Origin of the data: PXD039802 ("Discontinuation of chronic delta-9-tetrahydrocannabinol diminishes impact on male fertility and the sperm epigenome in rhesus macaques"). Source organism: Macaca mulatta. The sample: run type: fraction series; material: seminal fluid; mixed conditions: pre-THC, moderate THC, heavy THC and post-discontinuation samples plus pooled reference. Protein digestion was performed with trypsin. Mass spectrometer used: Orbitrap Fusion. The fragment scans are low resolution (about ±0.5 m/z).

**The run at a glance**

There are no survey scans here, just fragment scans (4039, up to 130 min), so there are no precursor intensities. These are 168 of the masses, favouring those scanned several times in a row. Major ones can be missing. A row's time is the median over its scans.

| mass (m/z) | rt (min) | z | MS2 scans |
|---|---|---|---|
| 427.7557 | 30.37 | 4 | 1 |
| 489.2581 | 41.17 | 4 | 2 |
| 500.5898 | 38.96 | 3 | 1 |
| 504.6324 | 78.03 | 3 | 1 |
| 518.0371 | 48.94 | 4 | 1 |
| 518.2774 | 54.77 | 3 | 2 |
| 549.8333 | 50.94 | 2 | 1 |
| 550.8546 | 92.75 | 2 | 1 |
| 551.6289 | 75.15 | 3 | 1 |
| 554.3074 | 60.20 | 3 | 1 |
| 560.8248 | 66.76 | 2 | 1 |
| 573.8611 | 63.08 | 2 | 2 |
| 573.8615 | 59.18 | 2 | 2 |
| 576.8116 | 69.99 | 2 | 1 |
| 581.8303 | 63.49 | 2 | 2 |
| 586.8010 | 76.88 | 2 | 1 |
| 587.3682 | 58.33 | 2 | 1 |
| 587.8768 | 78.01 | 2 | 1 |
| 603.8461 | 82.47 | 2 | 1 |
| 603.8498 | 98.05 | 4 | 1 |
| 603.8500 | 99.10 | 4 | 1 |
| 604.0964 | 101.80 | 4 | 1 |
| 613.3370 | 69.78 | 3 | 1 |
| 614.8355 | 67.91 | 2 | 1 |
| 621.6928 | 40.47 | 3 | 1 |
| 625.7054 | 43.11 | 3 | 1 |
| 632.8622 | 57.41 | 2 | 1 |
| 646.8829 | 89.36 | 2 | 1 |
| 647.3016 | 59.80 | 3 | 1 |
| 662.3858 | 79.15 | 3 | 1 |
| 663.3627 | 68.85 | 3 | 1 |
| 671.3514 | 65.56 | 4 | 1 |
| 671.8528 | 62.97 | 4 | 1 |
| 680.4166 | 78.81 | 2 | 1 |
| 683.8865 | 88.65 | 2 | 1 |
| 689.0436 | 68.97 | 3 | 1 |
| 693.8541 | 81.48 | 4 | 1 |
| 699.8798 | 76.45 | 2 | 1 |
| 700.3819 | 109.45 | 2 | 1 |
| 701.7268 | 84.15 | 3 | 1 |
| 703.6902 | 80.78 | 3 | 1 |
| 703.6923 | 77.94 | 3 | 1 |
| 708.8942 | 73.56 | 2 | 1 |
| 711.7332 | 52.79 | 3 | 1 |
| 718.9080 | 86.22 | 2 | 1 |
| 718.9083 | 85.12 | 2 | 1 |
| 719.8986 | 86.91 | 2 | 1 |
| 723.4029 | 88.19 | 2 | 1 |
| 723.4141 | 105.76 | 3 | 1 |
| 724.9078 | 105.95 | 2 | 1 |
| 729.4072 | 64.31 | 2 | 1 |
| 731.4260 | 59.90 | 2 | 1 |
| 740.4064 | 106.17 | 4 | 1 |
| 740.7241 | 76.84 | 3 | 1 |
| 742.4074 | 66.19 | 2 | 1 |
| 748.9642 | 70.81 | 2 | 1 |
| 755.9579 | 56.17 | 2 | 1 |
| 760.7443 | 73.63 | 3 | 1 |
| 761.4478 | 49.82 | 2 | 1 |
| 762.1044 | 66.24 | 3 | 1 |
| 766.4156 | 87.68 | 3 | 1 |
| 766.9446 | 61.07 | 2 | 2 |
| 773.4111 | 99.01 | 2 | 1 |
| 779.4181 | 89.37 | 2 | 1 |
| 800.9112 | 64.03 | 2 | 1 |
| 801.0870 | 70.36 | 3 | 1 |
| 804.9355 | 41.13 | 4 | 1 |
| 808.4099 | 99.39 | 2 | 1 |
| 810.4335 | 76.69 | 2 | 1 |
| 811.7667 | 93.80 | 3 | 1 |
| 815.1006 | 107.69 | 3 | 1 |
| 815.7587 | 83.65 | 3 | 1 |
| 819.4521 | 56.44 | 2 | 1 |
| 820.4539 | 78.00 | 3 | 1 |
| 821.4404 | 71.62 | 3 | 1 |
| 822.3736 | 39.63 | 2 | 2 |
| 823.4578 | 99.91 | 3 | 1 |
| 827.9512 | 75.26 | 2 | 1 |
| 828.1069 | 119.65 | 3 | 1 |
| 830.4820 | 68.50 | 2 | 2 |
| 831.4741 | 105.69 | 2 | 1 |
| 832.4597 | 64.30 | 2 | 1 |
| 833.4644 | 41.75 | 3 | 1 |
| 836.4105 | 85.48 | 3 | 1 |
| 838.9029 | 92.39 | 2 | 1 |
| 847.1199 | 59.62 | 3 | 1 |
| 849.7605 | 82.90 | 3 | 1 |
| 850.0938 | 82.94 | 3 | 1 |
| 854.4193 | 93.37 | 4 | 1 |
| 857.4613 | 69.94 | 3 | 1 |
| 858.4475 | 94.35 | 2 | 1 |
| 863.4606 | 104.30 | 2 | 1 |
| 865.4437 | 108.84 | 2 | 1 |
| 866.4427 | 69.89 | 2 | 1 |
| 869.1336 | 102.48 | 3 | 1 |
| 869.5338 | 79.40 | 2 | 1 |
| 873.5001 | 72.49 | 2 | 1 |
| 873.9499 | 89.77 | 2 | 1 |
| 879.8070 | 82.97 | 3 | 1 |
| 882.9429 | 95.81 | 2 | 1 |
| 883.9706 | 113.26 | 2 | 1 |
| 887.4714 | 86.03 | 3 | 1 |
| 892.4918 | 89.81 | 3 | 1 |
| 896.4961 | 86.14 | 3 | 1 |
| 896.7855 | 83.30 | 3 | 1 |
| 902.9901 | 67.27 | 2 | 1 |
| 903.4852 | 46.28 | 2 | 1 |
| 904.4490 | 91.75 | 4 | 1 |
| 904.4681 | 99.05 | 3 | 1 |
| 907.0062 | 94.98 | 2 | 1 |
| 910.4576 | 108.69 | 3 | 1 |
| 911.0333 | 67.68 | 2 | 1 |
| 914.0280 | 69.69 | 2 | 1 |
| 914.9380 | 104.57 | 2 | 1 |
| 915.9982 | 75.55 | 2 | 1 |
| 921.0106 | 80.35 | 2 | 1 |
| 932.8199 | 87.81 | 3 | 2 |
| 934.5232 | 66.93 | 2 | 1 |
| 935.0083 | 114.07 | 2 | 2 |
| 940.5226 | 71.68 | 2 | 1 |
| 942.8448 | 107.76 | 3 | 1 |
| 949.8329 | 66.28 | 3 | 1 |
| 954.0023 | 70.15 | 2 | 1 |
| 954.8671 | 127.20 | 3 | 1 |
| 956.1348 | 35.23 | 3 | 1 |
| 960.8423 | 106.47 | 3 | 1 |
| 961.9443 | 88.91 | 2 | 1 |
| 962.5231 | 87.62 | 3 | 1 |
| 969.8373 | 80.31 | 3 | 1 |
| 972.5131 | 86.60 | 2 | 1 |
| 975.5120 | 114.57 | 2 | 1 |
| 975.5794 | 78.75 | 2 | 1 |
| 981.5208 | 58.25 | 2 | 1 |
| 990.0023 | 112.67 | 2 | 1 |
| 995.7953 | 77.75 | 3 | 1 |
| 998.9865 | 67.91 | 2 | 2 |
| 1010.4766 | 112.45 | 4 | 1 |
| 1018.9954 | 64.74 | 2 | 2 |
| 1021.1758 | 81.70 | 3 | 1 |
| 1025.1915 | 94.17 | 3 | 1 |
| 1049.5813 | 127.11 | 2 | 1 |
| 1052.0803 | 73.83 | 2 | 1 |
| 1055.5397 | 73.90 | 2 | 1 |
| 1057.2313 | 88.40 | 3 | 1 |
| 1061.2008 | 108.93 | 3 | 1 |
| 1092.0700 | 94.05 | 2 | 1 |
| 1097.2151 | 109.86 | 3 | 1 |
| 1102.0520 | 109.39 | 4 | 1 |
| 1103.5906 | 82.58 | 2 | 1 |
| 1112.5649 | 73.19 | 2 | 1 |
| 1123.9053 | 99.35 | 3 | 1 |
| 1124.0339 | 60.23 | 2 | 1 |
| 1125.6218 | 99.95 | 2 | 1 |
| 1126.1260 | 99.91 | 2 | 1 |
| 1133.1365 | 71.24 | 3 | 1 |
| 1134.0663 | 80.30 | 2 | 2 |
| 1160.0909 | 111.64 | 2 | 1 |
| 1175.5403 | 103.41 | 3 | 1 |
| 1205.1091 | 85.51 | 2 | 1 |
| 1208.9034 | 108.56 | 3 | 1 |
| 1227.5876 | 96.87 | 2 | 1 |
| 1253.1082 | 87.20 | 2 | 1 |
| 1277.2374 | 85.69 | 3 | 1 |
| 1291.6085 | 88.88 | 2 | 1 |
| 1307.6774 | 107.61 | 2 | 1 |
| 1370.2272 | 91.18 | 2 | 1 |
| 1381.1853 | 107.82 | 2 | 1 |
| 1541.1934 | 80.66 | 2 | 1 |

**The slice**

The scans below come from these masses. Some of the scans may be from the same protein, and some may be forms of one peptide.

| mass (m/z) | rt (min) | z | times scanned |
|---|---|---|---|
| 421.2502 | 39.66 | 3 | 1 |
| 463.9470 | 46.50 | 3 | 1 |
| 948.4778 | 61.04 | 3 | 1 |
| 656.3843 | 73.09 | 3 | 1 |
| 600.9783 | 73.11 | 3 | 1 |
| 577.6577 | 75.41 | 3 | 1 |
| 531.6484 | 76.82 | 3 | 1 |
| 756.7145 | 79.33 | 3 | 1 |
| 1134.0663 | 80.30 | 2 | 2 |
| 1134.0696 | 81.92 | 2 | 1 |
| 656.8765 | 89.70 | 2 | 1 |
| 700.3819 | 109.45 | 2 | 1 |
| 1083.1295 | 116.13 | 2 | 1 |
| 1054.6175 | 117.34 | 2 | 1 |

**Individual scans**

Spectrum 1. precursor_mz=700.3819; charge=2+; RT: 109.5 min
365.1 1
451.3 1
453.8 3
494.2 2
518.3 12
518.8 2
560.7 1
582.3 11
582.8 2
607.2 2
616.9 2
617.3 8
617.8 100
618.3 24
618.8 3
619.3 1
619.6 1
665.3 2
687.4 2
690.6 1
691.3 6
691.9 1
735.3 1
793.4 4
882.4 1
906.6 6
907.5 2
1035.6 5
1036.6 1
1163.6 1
Identified fragments: y3+ = 365.1 | y4+ = 494.2 | b2+ = 518.3 | b3+ = 665.3 | parent-H2O++ = 691.3 | b4+ = 793.4 | b5+ = 906.6 | b5+ M+1 = 907.5 | b6+ = 1035.6 | b6+ M+1 = 1036.6 | b7+ = 1163.6
Proposed peptide: [TMTpro]-NVFQLEQAF 99%
Source protein: Alpha-N-acetylglucosaminidase (NAGLU, A0A5F8AMJ9)

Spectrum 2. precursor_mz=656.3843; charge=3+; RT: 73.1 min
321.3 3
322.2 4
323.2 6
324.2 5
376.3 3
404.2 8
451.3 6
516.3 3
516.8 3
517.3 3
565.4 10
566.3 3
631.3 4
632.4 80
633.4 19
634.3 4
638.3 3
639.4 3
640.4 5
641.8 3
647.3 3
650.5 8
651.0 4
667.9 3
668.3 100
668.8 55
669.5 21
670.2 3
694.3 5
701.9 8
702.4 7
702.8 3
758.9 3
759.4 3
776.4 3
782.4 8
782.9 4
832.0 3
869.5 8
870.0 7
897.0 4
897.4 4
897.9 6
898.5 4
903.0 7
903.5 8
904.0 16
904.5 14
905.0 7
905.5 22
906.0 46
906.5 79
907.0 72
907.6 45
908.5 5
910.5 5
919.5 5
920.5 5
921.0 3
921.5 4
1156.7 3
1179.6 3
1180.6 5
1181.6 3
Identified fragments: a1+ = 376.3 | y1+ = 451.3 | b2+ = 517.3 | y2+ = 565.4 | y2+ M+1 = 566.3 | b3+ = 632.4 | b3+ M+1 = 633.4 | y9++ = 668.3 | y3+ = 694.3 | b10++ = 701.9 | b11++ = 758.9 | b5+ = 776.4 | y11++ = 782.4 | y5-NH3+ = 919.5
Proposed peptide: [TMTpro]-VLDSGVREIENK[TMTpro] 99%
Source protein: Polymeric immunoglobulin receptor (PIGR, F6WY82)

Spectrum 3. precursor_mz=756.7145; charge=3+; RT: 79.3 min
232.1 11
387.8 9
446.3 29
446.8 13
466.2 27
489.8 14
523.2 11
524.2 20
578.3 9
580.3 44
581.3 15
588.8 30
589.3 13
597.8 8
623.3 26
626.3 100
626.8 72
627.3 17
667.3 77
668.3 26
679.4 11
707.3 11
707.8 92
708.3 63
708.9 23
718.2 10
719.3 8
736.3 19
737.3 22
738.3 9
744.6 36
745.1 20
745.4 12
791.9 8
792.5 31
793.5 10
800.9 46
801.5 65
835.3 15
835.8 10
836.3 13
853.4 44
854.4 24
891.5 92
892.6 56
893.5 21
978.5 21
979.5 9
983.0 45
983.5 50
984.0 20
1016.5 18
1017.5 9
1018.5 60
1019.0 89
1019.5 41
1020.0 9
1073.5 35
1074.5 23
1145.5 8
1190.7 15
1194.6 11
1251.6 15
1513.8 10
Identified fragments: y2+ = 232.1 | b5++ = 446.3 | y4+ = 466.2 | b6++ = 489.8 | b2+ = 578.3 | y5+ = 580.3 | y5+ M+1 = 581.3 | b8++ = 597.8 | b9++ = 626.3 | y6+ = 667.3 | y6+ M+1 = 668.3 | b3+ = 679.4 | b10++ = 707.8 | y7-H2O+ = 736.3 | y7-NH3+ = 737.3 | b12-H2O++ = 791.9 | b4+ = 792.5 | b4+ M+1 = 793.5 | b12++ = 800.9 | y8-H2O+ or b13-H2O++ = 835.3 | y8+ = 853.4 | y8+ M+1 = 854.4 | b5+ = 891.5 | b5+ M+1 = 892.6 | b6+ = 978.5 | b6+ M+1 = 979.5 | b15++ = 983.5 | y9+ = 1016.5 | y9+ M+1 = 1017.5 | b16++ = 1019.0 | y10+ = 1073.5 | y10+ M+1 = 1074.5 | b8+ = 1194.6 | b9+ = 1251.6 | b11+ = 1513.8
Proposed peptide: [TMTpro]-C[Carbamidomethyl]ITLVSSEGYVSSNYAGR isolated at M+1 99%
Source protein: Polymeric immunoglobulin receptor (PIGR, F6WY82)

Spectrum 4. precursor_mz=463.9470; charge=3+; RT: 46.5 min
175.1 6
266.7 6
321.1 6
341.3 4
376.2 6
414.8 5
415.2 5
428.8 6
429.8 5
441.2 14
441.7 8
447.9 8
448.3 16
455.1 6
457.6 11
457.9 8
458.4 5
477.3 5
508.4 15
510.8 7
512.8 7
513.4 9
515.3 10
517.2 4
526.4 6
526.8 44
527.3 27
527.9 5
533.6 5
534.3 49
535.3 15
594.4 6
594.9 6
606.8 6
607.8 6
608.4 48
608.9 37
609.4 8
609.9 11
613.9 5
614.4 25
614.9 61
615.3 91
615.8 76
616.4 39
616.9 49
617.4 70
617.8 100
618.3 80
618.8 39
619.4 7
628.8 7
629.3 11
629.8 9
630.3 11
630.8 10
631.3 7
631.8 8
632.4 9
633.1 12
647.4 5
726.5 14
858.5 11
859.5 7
Identified fragments: y1+ = 175.1 | b1+ = 376.2 | b5++ = 428.8 | parent-H2O+++ = 457.9 | b6++ = 477.3 | b2-NH3+ = 515.3 | b7++ = 526.8 | y4+ = 534.3 | y4+ M+1 = 535.3 | b8++ = 608.4 | b3+ = 629.3 | y5+ = 647.4 | y7+ = 858.5 | y7+ M+1 = 859.5
Proposed peptide: [TMTpro]-ARPNIPVYR 99%
Source protein: N-acetylgalactosamine-6-sulfatase (GALNS, A0A5F8AA15)

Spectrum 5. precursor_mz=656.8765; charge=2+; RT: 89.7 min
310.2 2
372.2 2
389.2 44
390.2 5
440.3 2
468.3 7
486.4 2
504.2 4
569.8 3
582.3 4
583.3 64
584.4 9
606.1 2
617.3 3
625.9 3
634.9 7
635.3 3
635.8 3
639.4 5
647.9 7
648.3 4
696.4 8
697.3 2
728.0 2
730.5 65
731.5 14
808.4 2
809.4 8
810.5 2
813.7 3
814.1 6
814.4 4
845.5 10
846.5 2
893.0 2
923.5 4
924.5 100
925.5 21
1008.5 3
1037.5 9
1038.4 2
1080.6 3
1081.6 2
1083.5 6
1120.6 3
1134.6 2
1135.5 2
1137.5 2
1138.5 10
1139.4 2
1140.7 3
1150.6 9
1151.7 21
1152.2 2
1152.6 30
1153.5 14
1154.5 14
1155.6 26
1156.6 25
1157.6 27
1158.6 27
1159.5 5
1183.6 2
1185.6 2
Identified fragments: y3+ = 389.2 | y3+ M+1 = 390.2 | a1+ = 440.3 | b1+ = 468.3 | y4+ = 504.2 | b2+ = 583.3 | b2+ M+1 = 584.4 | y5+ = 617.3 | parent-H2O++ = 647.9 | b3+ = 696.4 | b3+ M+1 = 697.3 | y6+ = 730.5 | y6+ M+1 = 731.5 | b4+ = 809.4 | b4+ M+1 = 810.5 | y7+ = 845.5 | y7+ M+1 = 846.5 | b5+ = 924.5 | b5+ M+1 = 925.5 | b6+ = 1037.5 | b6+ M+1 = 1038.4 | b7-H2O+ = 1120.6 | b7+ = 1138.5 | b7+ M+1 = 1139.4
Proposed peptide: [TMTpro]-YDLLDLTR 99%
Source protein: Alpha-N-acetylglucosaminidase (NAGLU, A0A5F8AMJ9)

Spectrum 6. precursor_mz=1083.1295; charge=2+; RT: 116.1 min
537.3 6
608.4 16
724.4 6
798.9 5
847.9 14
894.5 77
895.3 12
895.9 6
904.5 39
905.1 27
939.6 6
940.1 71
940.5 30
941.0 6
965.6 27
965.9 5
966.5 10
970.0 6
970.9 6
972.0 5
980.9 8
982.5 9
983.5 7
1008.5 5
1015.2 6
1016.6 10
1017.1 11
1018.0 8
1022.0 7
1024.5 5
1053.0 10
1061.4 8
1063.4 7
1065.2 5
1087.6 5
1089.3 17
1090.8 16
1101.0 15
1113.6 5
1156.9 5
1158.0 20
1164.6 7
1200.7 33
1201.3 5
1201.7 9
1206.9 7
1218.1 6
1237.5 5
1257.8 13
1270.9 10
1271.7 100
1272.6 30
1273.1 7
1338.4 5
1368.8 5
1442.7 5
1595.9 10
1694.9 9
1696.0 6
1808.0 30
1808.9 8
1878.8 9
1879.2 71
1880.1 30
Identified fragments: y10+ = 894.5 | y10+ M+1 = 895.3 | y11+ = 965.6 | b7+ = 1087.6 | b8+ = 1200.7 | b9+ = 1271.7 | b9+ M+1 = 1272.6 | b10+ = 1368.8 | b12+ = 1595.9 | b13+ = 1694.9 | b13+ M+1 = 1696.0 | b14+ = 1808.0 | b14+ M+1 = 1808.9 | b15+ = 1879.2 | b15+ M+1 = 1880.1
Proposed peptide: [TMTpro]-LLAEQEVLAPQVVLAPGGG 90%
Source protein: Alpha-mannosidase (WDR83OS, F7BW43)

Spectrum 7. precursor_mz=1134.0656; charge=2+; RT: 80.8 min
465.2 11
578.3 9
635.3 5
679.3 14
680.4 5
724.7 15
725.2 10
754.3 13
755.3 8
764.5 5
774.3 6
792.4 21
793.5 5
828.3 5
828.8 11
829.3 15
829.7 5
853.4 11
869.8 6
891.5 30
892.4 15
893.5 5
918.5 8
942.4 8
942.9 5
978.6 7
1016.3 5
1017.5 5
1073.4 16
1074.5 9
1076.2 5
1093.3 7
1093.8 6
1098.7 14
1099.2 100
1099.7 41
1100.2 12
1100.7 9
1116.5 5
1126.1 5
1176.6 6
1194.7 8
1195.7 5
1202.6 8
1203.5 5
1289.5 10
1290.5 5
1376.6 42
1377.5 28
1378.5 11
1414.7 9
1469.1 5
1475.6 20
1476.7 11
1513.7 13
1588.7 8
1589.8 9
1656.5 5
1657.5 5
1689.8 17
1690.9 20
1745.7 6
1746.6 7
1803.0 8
Identified fragments: b1+ = 465.2 | b2+ = 578.3 | b3+ = 679.3 | b3+ M+1 = 680.4 | y7+ = 754.3 | y7+ M+1 = 755.3 | a4+ = 764.5 | b4-H2O+ = 774.3 | b4+ = 792.4 | b4+ M+1 = 793.5 | y8+ = 853.4 | b5+ = 891.5 | b5+ M+1 = 892.4 | b6+ = 978.6 | y9+ = 1016.3 | y10+ = 1073.4 | y10+ M+1 = 1074.5 | b8-H2O+ = 1176.6 | b8+ = 1194.7 | b8+ M+1 = 1195.7 | y11+ = 1202.6 | y11+ M+1 = 1203.5 | y12+ = 1289.5 | y12+ M+1 = 1290.5 | y13+ = 1376.6 | y13+ M+1 = 1377.5 | b10+ = 1414.7 | y14+ = 1475.6 | y14+ M+1 = 1476.7 | b11+ = 1513.7 | y15+ = 1588.7 | y15+ M+1 = 1589.8 | y16+ = 1689.8 | y16+ M+1 = 1690.9 | y17+ = 1803.0
Proposed peptide: [TMTpro]-C[Carbamidomethyl]ITLVSSEGYVSSNYAGR 99%
Source protein: Polymeric immunoglobulin receptor (PIGR, F6WY82)

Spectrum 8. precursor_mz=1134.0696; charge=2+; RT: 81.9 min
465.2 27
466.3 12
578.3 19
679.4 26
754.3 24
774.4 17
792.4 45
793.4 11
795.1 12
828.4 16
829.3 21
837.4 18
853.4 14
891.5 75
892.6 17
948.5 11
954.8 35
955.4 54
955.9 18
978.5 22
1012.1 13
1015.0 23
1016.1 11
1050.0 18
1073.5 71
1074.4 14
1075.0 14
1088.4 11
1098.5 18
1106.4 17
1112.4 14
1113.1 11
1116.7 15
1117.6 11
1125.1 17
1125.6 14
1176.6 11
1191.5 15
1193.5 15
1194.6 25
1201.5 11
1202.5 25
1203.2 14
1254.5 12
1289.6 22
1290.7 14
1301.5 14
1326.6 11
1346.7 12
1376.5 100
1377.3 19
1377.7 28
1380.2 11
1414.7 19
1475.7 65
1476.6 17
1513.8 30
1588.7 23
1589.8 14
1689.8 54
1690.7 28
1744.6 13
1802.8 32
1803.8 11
The same precursor as scan 7. Recurring here: that scan's y10+, y11+, y12+, y13+, y14+, y15+, y16+ and y17+.
Identified fragments: b1+ = 465.2 | b2+ = 578.3 | b3+ = 679.4 | y7+ = 754.3 | b4-H2O+ = 774.4 | b4+ = 792.4 | b4+ M+1 = 793.4 | y15++ = 795.1 | y8+ = 853.4 | b5+ = 891.5 | b5+ M+1 = 892.6 | b6+ = 978.5 | y10+ = 1073.5 | y10+ M+1 = 1074.4 | parent-H2O++ = 1125.1 | b8-H2O+ = 1176.6 | b8+ = 1194.6 | y11+ = 1202.5 | y12+ = 1289.6 | y12+ M+1 = 1290.7 | y13+ = 1376.5 | y13+ M+1 = 1377.3 | b10+ = 1414.7 | y14+ = 1475.7 | y14+ M+1 = 1476.6 | b11+ = 1513.8 | y15+ = 1588.7 | y15+ M+1 = 1589.8 | y16+ = 1689.8 | y16+ M+1 = 1690.7 | y17+ = 1802.8 | y17+ M+1 = 1803.8
Proposed peptide: [TMTpro]-C[Carbamidomethyl]ITLVSSEGYVSSNYAGR 99%
Source protein: Polymeric immunoglobulin receptor (PIGR, F6WY82)

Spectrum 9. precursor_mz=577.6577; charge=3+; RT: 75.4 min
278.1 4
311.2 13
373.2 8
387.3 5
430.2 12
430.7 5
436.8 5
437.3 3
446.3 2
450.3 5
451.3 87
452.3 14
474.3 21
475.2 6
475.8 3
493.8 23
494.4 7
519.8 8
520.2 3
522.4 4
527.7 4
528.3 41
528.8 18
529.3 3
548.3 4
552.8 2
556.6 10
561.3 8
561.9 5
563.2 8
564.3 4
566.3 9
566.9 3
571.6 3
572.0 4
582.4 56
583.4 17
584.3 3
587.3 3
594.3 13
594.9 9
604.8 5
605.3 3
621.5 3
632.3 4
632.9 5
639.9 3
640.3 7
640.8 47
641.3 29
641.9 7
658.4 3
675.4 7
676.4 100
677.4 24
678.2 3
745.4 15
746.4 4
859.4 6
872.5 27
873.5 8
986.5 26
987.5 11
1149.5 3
Identified fragments: y3++ = 373.2 | b4++ = 387.3 | y4++ = 430.2 | b5++ = 436.8 | y1+ = 451.3 | y1+ M+1 = 452.3 | b6++ = 493.8 | y6-NH3++ or y6-H2O++ = 519.8 | y6++ = 528.3 | b2+ = 563.2 | b7-H2O++ = 566.3 | y2+ = 582.4 | y2+ M+1 = 583.4 | b8++ = 640.8 | b3-H2O+ = 658.4 | b3+ = 676.4 | b3+ M+1 = 677.4 | y3+ = 745.4 | y3+ M+1 = 746.4 | y4+ = 859.4 | b5+ = 872.5 | b5+ M+1 = 873.5 | b6+ = 986.5 | b6+ M+1 = 987.5 | b7+ = 1149.5
Proposed peptide: [TMTpro]-EEIPVNYMK[TMTpro] 99%
Source protein: Beta-hexosaminidase (HEXA, F7GQ07)

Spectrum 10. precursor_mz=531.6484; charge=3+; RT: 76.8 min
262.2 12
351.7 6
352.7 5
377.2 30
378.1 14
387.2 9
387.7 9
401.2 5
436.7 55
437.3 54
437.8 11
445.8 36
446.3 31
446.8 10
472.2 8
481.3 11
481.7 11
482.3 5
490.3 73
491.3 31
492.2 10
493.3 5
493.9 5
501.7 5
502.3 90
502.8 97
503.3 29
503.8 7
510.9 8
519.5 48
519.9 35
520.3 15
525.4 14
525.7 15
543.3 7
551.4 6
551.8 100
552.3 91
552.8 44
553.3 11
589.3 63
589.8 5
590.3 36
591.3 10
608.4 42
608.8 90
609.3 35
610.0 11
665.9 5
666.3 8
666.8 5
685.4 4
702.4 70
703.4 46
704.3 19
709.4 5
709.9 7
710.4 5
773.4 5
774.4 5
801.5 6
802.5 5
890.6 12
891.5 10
Identified fragments: y2+ = 262.2 | y6++ = 351.7 | y3+ = 377.2 | y7++ = 401.2 | b6++ = 445.8 | y4-H2O+ = 472.2 | y4+ = 490.3 | y4+ M+1 = 491.3 | b7++ = 502.8 | parent-H2O+++ = 525.4 | b8++ = 551.8 | y5+ = 589.3 | b9++ = 608.8 | b10++ = 665.9 | y6-NH3+ = 685.4 | y6+ = 702.4 | b11++ = 709.4 | b5-H2O+ = 773.4 | b5-NH3+ = 774.4 | y7+ = 801.5 | b6+ = 890.6
Proposed peptide: [TMTpro]-IGQTSVLVIDSR isolated at M+1 99%
Source protein: Polymeric immunoglobulin receptor (PIGR, F6WY82)

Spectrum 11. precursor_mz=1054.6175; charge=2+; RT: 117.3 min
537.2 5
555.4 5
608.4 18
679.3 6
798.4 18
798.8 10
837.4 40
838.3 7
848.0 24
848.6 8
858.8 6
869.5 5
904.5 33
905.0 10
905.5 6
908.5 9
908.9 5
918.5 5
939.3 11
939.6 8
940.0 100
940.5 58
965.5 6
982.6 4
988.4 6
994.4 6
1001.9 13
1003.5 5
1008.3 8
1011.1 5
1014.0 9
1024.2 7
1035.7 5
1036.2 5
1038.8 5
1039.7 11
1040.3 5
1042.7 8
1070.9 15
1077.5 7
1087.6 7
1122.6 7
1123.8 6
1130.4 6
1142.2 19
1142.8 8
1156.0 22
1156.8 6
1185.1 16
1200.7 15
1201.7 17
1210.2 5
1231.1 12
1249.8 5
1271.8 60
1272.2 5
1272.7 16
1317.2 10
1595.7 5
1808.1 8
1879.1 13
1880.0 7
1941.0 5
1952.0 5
Relative to scan 6, the neutral mass is about 57.02 Da lighter. Shared peaks include scan 6's b7+, b8+, b9+, b14+ and b15+. Moved by the same mass: scan 6's y10+ to 837.4 (y9+ here), y11+ to 908.5 (y10+ here).
Identified fragments: y9+ = 837.4 | y9+ M+1 = 838.3 | y10+ = 908.5 | b6+ = 988.4 | y11-H2O+ = 1003.5 | b7+ = 1087.6 | b8+ = 1200.7 | y13+ = 1249.8 | b9+ = 1271.8 | b14+ = 1808.1 | b15+ = 1879.1 | b15+ M+1 = 1880.0
Proposed peptide: [TMTpro]-LLAEQEVLAPQVVLAPGG 90%
Source protein: Alpha-mannosidase (WDR83OS, F7BW43)

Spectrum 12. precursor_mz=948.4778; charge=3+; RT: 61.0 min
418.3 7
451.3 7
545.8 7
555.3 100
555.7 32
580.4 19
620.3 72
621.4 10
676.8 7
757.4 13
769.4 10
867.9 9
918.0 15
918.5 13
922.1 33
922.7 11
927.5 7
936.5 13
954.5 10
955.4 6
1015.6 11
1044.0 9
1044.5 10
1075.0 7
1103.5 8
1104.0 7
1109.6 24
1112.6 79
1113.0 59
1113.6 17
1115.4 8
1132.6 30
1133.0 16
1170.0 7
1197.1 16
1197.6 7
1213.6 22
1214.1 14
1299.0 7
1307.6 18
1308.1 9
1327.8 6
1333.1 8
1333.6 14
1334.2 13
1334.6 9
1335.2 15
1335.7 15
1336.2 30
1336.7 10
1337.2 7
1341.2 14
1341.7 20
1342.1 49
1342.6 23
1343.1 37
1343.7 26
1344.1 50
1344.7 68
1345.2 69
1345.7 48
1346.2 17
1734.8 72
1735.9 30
Identified fragments: b1+ = 418.3 | y1+ = 451.3 | b7++ = 545.8 | y7++ = 555.3 | y2+ = 580.4 | b3+ = 620.3 | b3+ M+1 = 621.4 | y10++ = 676.8 | b4+ = 757.4 | b13++ = 867.9 | b6+ = 927.5 | y15++ = 1015.6 | y16++ = 1044.5 | b17++ = 1075.0 | y17-H2O++ = 1103.5 | y7+ = 1109.6 | y17++ = 1112.6 | b18++ = 1132.6 | y18++ = 1170.0 | b19++ = 1197.1 | y19++ = 1213.6 | a9+ or y10-NH3+ = 1335.7 | b13+ = 1734.8 | b13+ M+1 = 1735.9
Proposed peptide: [TMTpro]-LSDHGLYLC[Carbamidomethyl]QAGDGSNRDEK[TMTpro] 99%
Source protein: Polymeric immunoglobulin receptor (PIGR, F6WY82)

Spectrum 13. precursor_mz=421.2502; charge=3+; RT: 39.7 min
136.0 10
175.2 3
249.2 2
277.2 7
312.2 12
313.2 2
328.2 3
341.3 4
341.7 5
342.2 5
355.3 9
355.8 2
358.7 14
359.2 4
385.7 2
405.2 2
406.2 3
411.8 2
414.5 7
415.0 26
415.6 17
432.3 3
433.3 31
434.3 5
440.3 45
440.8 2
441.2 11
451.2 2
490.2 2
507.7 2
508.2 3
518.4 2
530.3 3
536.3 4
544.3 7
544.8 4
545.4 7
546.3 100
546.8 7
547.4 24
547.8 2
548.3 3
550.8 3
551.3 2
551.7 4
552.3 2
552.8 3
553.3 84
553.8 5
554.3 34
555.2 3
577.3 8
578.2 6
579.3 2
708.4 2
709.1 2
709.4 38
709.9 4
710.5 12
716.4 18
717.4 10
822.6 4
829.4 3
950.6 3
Identified fragments: Y immonium = 136.0 | y1+ = 175.2 | y2+ = 312.2 | b3++ = 355.3 | y5++ = 358.7 | b4++ = 411.8 | b1+ = 433.3 | b1+ M+1 = 434.3 | y3+ = 440.3 | a2+ = 518.4 | b6++ = 544.3 | b2+ = 546.3 | y4+ = 553.3 | b3+ = 709.4 | y5+ = 716.4 | y5+ M+1 = 717.4 | b4+ = 822.6 | y6+ = 829.4 | b5+ = 950.6
Proposed peptide: [TMTpro]-QLYLQHR 99%
Source protein: Alpha-N-acetylglucosaminidase (NAGLU, A0A5F8AMJ9)

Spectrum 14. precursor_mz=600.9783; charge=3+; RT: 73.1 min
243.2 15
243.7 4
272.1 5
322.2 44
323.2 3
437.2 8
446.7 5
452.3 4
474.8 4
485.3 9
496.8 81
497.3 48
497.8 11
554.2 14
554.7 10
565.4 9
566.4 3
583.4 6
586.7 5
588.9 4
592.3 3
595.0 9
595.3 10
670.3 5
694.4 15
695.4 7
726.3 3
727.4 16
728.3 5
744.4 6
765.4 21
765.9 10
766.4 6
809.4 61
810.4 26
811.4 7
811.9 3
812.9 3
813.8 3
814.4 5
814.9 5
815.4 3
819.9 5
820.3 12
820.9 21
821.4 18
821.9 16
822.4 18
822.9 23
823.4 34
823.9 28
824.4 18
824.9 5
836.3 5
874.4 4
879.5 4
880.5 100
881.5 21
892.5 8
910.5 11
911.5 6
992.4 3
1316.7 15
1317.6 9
Identified fragments: y2+ = 272.1 | y8-H2O++ = 437.2 | b1+ = 452.3 | y4+ = 485.3 | y9++ = 496.8 | y10++ = 554.2 | b2+ = 565.4 | b2+ M+1 = 566.4 | b8-H2O++ = 592.3 | parent-H2O+++ = 595.3 | y6-NH3+ = 670.3 | b3+ = 694.4 | b3+ M+1 = 695.4 | y7-H2O+ = 726.3 | y7-NH3+ = 727.4 | y7-NH3+ M+1 = 728.3 | y7+ = 744.4 | b11++ = 765.4 | b4+ = 809.4 | b4+ M+1 = 810.4 | b12++ = 813.8 | y8-NH3+ = 874.4 | b5-H2O+ = 892.5 | b5+ = 910.5 | b5+ M+1 = 911.5 | y9+ = 992.4 | b9+ = 1316.7 | b9+ M+1 = 1317.6
Proposed peptide: [TMTpro]-FLEDTFGSDGRPR 99%
Source protein: Alpha-mannosidase (WDR83OS, F7BW43)

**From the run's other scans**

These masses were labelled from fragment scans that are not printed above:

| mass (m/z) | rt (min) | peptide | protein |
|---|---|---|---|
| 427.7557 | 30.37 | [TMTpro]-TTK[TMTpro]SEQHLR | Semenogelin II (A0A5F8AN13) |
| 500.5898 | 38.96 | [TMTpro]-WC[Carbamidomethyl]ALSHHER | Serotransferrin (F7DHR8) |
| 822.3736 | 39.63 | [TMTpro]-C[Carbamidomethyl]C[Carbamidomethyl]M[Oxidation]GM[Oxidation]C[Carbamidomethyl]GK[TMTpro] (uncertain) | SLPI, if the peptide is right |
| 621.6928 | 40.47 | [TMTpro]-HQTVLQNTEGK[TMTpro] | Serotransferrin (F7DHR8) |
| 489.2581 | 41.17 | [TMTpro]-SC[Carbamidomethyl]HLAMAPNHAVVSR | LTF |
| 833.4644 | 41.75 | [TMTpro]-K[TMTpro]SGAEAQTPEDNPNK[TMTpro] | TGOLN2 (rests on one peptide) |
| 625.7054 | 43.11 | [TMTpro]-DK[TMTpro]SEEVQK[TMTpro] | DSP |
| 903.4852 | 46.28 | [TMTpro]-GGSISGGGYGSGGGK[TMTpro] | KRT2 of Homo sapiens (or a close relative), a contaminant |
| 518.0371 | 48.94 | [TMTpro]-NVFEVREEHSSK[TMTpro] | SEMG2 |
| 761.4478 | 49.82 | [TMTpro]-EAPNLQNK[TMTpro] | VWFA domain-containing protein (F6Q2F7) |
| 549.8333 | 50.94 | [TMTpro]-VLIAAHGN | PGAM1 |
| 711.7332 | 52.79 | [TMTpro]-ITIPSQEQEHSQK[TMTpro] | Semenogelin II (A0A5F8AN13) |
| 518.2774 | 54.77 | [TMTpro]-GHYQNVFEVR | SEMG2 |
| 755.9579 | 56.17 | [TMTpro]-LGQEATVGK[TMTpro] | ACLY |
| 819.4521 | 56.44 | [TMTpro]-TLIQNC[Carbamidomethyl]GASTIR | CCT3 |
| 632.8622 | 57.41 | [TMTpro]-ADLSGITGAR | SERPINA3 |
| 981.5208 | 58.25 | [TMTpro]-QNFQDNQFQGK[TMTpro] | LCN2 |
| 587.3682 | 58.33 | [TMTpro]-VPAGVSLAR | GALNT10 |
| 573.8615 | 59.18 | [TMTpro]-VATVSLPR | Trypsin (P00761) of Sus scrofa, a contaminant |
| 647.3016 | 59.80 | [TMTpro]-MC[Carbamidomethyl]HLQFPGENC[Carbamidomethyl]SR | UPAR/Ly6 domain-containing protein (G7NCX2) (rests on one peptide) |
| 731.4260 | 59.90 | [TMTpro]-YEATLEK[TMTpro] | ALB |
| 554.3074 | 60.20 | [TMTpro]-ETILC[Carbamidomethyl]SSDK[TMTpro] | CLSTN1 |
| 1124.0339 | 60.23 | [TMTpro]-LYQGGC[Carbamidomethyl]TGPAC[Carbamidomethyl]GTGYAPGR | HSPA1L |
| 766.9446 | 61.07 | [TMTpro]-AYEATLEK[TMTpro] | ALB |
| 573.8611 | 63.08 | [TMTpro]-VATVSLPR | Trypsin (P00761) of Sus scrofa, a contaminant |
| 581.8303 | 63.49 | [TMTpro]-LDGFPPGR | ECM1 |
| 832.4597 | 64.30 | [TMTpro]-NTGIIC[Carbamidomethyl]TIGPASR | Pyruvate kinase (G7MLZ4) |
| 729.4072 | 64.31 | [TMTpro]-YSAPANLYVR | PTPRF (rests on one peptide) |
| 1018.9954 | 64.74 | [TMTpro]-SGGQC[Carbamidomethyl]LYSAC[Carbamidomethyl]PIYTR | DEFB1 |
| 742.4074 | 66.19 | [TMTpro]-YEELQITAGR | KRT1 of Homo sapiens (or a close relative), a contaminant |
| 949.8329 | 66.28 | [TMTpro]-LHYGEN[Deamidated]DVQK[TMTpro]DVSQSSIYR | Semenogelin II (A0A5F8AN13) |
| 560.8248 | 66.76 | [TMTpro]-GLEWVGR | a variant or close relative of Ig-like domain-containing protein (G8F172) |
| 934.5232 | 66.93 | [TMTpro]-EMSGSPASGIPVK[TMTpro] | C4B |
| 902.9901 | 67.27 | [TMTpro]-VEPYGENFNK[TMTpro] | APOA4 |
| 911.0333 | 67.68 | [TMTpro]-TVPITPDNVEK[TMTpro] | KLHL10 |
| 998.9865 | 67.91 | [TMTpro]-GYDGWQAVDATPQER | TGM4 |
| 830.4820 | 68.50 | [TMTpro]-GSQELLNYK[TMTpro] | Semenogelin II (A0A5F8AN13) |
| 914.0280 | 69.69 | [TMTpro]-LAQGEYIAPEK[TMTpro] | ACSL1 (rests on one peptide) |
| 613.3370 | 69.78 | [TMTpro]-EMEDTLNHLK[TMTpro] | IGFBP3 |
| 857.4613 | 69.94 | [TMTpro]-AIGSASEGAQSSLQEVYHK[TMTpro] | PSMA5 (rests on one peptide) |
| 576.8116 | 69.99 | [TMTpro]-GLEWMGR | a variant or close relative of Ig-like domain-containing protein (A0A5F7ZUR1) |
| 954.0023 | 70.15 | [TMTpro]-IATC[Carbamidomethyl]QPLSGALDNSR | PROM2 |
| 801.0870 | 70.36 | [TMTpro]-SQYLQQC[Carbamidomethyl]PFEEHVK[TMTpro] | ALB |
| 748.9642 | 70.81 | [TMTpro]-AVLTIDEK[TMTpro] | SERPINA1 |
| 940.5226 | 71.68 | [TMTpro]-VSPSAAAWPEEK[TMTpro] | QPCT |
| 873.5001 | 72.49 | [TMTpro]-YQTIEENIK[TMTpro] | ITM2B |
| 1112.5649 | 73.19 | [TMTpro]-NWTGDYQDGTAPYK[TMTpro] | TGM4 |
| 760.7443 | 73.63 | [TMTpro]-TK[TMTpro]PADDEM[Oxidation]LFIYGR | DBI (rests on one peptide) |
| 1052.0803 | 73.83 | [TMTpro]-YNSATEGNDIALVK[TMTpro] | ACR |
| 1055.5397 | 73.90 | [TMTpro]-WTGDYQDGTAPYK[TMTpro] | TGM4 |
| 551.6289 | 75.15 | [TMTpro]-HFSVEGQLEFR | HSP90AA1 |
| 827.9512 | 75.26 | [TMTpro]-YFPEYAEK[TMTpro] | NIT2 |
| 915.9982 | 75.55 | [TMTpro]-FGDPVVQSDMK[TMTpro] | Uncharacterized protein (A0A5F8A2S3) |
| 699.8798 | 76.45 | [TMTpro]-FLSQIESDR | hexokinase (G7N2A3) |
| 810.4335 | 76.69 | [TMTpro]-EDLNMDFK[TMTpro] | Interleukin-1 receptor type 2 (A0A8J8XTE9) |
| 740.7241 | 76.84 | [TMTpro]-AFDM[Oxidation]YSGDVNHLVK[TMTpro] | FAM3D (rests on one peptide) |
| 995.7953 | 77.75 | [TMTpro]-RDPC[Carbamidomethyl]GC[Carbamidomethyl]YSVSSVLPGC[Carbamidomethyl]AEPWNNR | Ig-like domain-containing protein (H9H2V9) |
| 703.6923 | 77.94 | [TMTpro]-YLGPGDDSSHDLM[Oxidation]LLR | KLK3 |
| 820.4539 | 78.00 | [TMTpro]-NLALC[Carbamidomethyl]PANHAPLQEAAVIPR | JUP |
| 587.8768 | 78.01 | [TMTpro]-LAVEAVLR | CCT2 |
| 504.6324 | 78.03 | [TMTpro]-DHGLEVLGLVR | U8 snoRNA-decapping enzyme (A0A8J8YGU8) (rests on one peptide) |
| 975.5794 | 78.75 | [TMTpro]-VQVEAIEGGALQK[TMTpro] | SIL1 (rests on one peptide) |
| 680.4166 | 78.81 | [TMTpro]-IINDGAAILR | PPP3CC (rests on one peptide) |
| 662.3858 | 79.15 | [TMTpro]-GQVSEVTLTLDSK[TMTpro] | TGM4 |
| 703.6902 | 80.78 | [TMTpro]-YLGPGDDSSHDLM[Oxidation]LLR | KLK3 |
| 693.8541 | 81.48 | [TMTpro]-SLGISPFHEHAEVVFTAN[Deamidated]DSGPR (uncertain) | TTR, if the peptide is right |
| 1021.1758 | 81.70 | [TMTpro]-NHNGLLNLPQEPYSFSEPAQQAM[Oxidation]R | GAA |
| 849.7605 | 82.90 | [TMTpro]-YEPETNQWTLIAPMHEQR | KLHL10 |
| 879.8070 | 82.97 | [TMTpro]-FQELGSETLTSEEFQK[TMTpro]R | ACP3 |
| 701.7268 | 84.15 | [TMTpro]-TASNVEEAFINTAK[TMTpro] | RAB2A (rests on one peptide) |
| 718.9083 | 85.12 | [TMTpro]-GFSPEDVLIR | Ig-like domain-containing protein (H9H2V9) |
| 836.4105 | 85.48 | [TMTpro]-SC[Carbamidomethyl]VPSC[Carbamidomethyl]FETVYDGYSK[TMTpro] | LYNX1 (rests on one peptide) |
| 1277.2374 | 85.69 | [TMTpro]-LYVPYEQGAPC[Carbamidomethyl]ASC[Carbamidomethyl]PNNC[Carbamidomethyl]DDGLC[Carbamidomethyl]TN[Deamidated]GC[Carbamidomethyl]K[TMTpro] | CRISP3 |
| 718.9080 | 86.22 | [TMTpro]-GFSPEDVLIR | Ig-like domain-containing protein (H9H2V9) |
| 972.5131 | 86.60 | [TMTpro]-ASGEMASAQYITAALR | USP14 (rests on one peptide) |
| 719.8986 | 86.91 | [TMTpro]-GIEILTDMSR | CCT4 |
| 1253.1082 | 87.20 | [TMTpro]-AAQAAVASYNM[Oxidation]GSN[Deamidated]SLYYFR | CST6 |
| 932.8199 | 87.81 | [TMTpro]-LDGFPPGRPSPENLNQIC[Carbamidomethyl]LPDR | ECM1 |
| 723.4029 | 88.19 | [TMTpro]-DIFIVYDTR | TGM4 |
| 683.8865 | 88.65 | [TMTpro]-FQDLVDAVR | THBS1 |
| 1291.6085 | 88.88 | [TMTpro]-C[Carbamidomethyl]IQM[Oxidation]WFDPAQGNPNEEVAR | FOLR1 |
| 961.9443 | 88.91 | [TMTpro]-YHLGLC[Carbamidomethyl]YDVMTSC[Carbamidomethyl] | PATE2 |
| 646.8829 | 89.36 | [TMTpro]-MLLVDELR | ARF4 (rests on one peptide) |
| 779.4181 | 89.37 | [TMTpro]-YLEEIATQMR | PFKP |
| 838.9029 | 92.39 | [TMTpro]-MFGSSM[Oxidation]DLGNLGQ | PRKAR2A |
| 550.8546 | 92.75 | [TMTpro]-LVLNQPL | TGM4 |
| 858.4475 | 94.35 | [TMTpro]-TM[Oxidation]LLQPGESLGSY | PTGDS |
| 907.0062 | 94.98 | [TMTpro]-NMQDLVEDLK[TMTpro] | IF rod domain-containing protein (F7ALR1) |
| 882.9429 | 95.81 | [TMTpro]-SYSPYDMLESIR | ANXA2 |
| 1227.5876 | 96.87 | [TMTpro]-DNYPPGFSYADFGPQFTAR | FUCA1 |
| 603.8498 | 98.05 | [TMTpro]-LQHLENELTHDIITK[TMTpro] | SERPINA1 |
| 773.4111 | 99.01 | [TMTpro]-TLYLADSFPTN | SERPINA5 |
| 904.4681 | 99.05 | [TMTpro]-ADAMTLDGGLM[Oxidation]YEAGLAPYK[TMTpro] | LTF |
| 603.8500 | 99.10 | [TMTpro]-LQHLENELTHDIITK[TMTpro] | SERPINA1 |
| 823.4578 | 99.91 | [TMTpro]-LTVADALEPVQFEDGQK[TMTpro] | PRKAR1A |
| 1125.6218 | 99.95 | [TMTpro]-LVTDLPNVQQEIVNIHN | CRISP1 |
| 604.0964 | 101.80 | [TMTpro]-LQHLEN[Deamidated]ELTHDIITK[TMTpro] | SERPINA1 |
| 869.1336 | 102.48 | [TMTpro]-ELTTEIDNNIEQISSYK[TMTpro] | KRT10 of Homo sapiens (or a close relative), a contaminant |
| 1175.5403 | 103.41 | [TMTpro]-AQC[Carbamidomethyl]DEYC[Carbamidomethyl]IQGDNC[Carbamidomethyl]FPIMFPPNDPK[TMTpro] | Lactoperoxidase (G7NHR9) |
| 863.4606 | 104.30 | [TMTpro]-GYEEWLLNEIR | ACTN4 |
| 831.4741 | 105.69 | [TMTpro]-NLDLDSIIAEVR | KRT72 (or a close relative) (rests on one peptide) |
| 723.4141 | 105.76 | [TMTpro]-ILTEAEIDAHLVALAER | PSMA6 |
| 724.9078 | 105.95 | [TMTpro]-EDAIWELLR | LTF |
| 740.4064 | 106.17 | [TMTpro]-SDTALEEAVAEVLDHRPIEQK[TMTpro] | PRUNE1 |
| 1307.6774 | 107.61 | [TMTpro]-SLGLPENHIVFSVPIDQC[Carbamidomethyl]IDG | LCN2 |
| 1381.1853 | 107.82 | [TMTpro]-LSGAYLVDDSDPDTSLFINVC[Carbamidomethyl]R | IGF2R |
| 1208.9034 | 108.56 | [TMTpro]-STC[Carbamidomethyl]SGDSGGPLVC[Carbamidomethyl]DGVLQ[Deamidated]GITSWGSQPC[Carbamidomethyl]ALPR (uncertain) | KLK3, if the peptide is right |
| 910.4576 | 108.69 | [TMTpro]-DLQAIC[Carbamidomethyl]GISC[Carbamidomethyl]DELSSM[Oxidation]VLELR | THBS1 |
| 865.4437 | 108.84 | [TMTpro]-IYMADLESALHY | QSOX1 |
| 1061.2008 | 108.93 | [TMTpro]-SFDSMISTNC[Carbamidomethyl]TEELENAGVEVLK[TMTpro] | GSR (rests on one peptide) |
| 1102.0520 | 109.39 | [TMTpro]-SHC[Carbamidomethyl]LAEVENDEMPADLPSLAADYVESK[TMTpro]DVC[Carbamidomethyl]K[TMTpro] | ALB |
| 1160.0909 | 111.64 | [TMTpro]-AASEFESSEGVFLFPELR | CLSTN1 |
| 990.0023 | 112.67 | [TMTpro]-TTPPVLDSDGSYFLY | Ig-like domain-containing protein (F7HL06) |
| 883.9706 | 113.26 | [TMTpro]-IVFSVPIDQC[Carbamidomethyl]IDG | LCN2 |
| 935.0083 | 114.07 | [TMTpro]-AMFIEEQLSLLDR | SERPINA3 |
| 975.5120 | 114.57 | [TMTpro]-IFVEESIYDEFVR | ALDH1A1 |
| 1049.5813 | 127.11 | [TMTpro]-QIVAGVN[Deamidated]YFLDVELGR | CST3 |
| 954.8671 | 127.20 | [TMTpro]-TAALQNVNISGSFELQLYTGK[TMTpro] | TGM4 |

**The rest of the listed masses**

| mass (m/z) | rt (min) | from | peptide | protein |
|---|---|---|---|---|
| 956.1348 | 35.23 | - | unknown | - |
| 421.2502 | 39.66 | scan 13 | [TMTpro]-QLYLQHR | NAGLU |
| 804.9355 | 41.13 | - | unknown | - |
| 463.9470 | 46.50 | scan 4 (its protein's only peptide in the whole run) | [TMTpro]-ARPNIPVYR | GALNS (rests on one peptide) |
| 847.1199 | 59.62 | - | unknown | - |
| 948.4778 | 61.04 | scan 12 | [TMTpro]-LSDHGLYLC[Carbamidomethyl]QAGDGSNRDEK[TMTpro] | PIGR |
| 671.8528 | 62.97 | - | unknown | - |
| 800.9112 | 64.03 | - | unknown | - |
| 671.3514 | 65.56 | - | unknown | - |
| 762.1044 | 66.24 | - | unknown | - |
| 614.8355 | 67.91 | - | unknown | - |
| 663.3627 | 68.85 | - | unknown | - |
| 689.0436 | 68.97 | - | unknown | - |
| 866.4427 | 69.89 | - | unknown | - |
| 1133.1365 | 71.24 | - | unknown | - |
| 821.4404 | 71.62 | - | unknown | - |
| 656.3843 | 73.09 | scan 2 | [TMTpro]-VLDSGVREIENK[TMTpro] | PIGR |
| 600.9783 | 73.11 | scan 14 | [TMTpro]-FLEDTFGSDGRPR | WDR83OS |
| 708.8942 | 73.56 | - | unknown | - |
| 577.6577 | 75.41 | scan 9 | [TMTpro]-EEIPVNYMK[TMTpro] | HEXA |
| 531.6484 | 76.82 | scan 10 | [TMTpro]-IGQTSVLVIDSR isolated at M+1 | PIGR |
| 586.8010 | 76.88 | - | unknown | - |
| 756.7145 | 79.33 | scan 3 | [TMTpro]-C[Carbamidomethyl]ITLVSSEGYVSSNYAGR isolated at M+1 | PIGR |
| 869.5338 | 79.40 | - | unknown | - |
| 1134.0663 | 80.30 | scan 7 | [TMTpro]-C[Carbamidomethyl]ITLVSSEGYVSSNYAGR | PIGR |
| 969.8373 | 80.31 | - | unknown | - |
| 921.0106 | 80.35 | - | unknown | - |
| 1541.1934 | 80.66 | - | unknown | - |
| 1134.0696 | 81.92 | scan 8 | [TMTpro]-C[Carbamidomethyl]ITLVSSEGYVSSNYAGR | PIGR |
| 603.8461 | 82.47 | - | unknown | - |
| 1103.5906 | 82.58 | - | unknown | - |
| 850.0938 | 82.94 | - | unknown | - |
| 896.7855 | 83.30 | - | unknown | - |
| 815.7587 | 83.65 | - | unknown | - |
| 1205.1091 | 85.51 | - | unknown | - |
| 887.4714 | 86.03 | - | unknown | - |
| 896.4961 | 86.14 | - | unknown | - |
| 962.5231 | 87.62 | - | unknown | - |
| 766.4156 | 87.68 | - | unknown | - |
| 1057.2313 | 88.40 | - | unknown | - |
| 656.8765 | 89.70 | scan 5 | [TMTpro]-YDLLDLTR | NAGLU |
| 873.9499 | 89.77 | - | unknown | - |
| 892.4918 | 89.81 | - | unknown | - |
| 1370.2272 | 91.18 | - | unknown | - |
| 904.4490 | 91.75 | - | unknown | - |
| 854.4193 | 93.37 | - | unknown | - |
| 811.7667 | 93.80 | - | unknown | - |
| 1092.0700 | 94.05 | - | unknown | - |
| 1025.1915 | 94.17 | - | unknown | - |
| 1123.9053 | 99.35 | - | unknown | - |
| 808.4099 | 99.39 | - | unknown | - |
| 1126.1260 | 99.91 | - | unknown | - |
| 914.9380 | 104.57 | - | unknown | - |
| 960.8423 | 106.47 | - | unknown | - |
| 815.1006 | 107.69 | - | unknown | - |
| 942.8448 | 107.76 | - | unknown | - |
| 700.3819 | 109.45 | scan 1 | [TMTpro]-NVFQLEQAF | NAGLU |
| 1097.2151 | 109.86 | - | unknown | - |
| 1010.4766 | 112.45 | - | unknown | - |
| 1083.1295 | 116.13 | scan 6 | [TMTpro]-LLAEQEVLAPQVVLAPGGG | WDR83OS |
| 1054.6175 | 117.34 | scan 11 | [TMTpro]-LLAEQEVLAPQVVLAPGG | WDR83OS |
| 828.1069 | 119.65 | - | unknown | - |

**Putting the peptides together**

- Scans 1, 5 and 13: 3 peptides of Alpha-N-acetylglucosaminidase (NAGLU, A0A5F8AMJ9). These scans cover residues 222-228, 558-565 and 700-708 of its 743 residues.
- Scans 2, 3, 7, 8, 10 and 12: 4 peptides of Polymeric immunoglobulin receptor (PIGR, F6WY82). These scans cover residues 64-81, 169-180, 212-231 and 586-597 of its 764 residues.
- Scans 6, 11 and 14: 3 peptides of Alpha-mannosidase (WDR83OS, F7BW43). These scans cover residues 179-191 and 860-878 of its 1013 residues.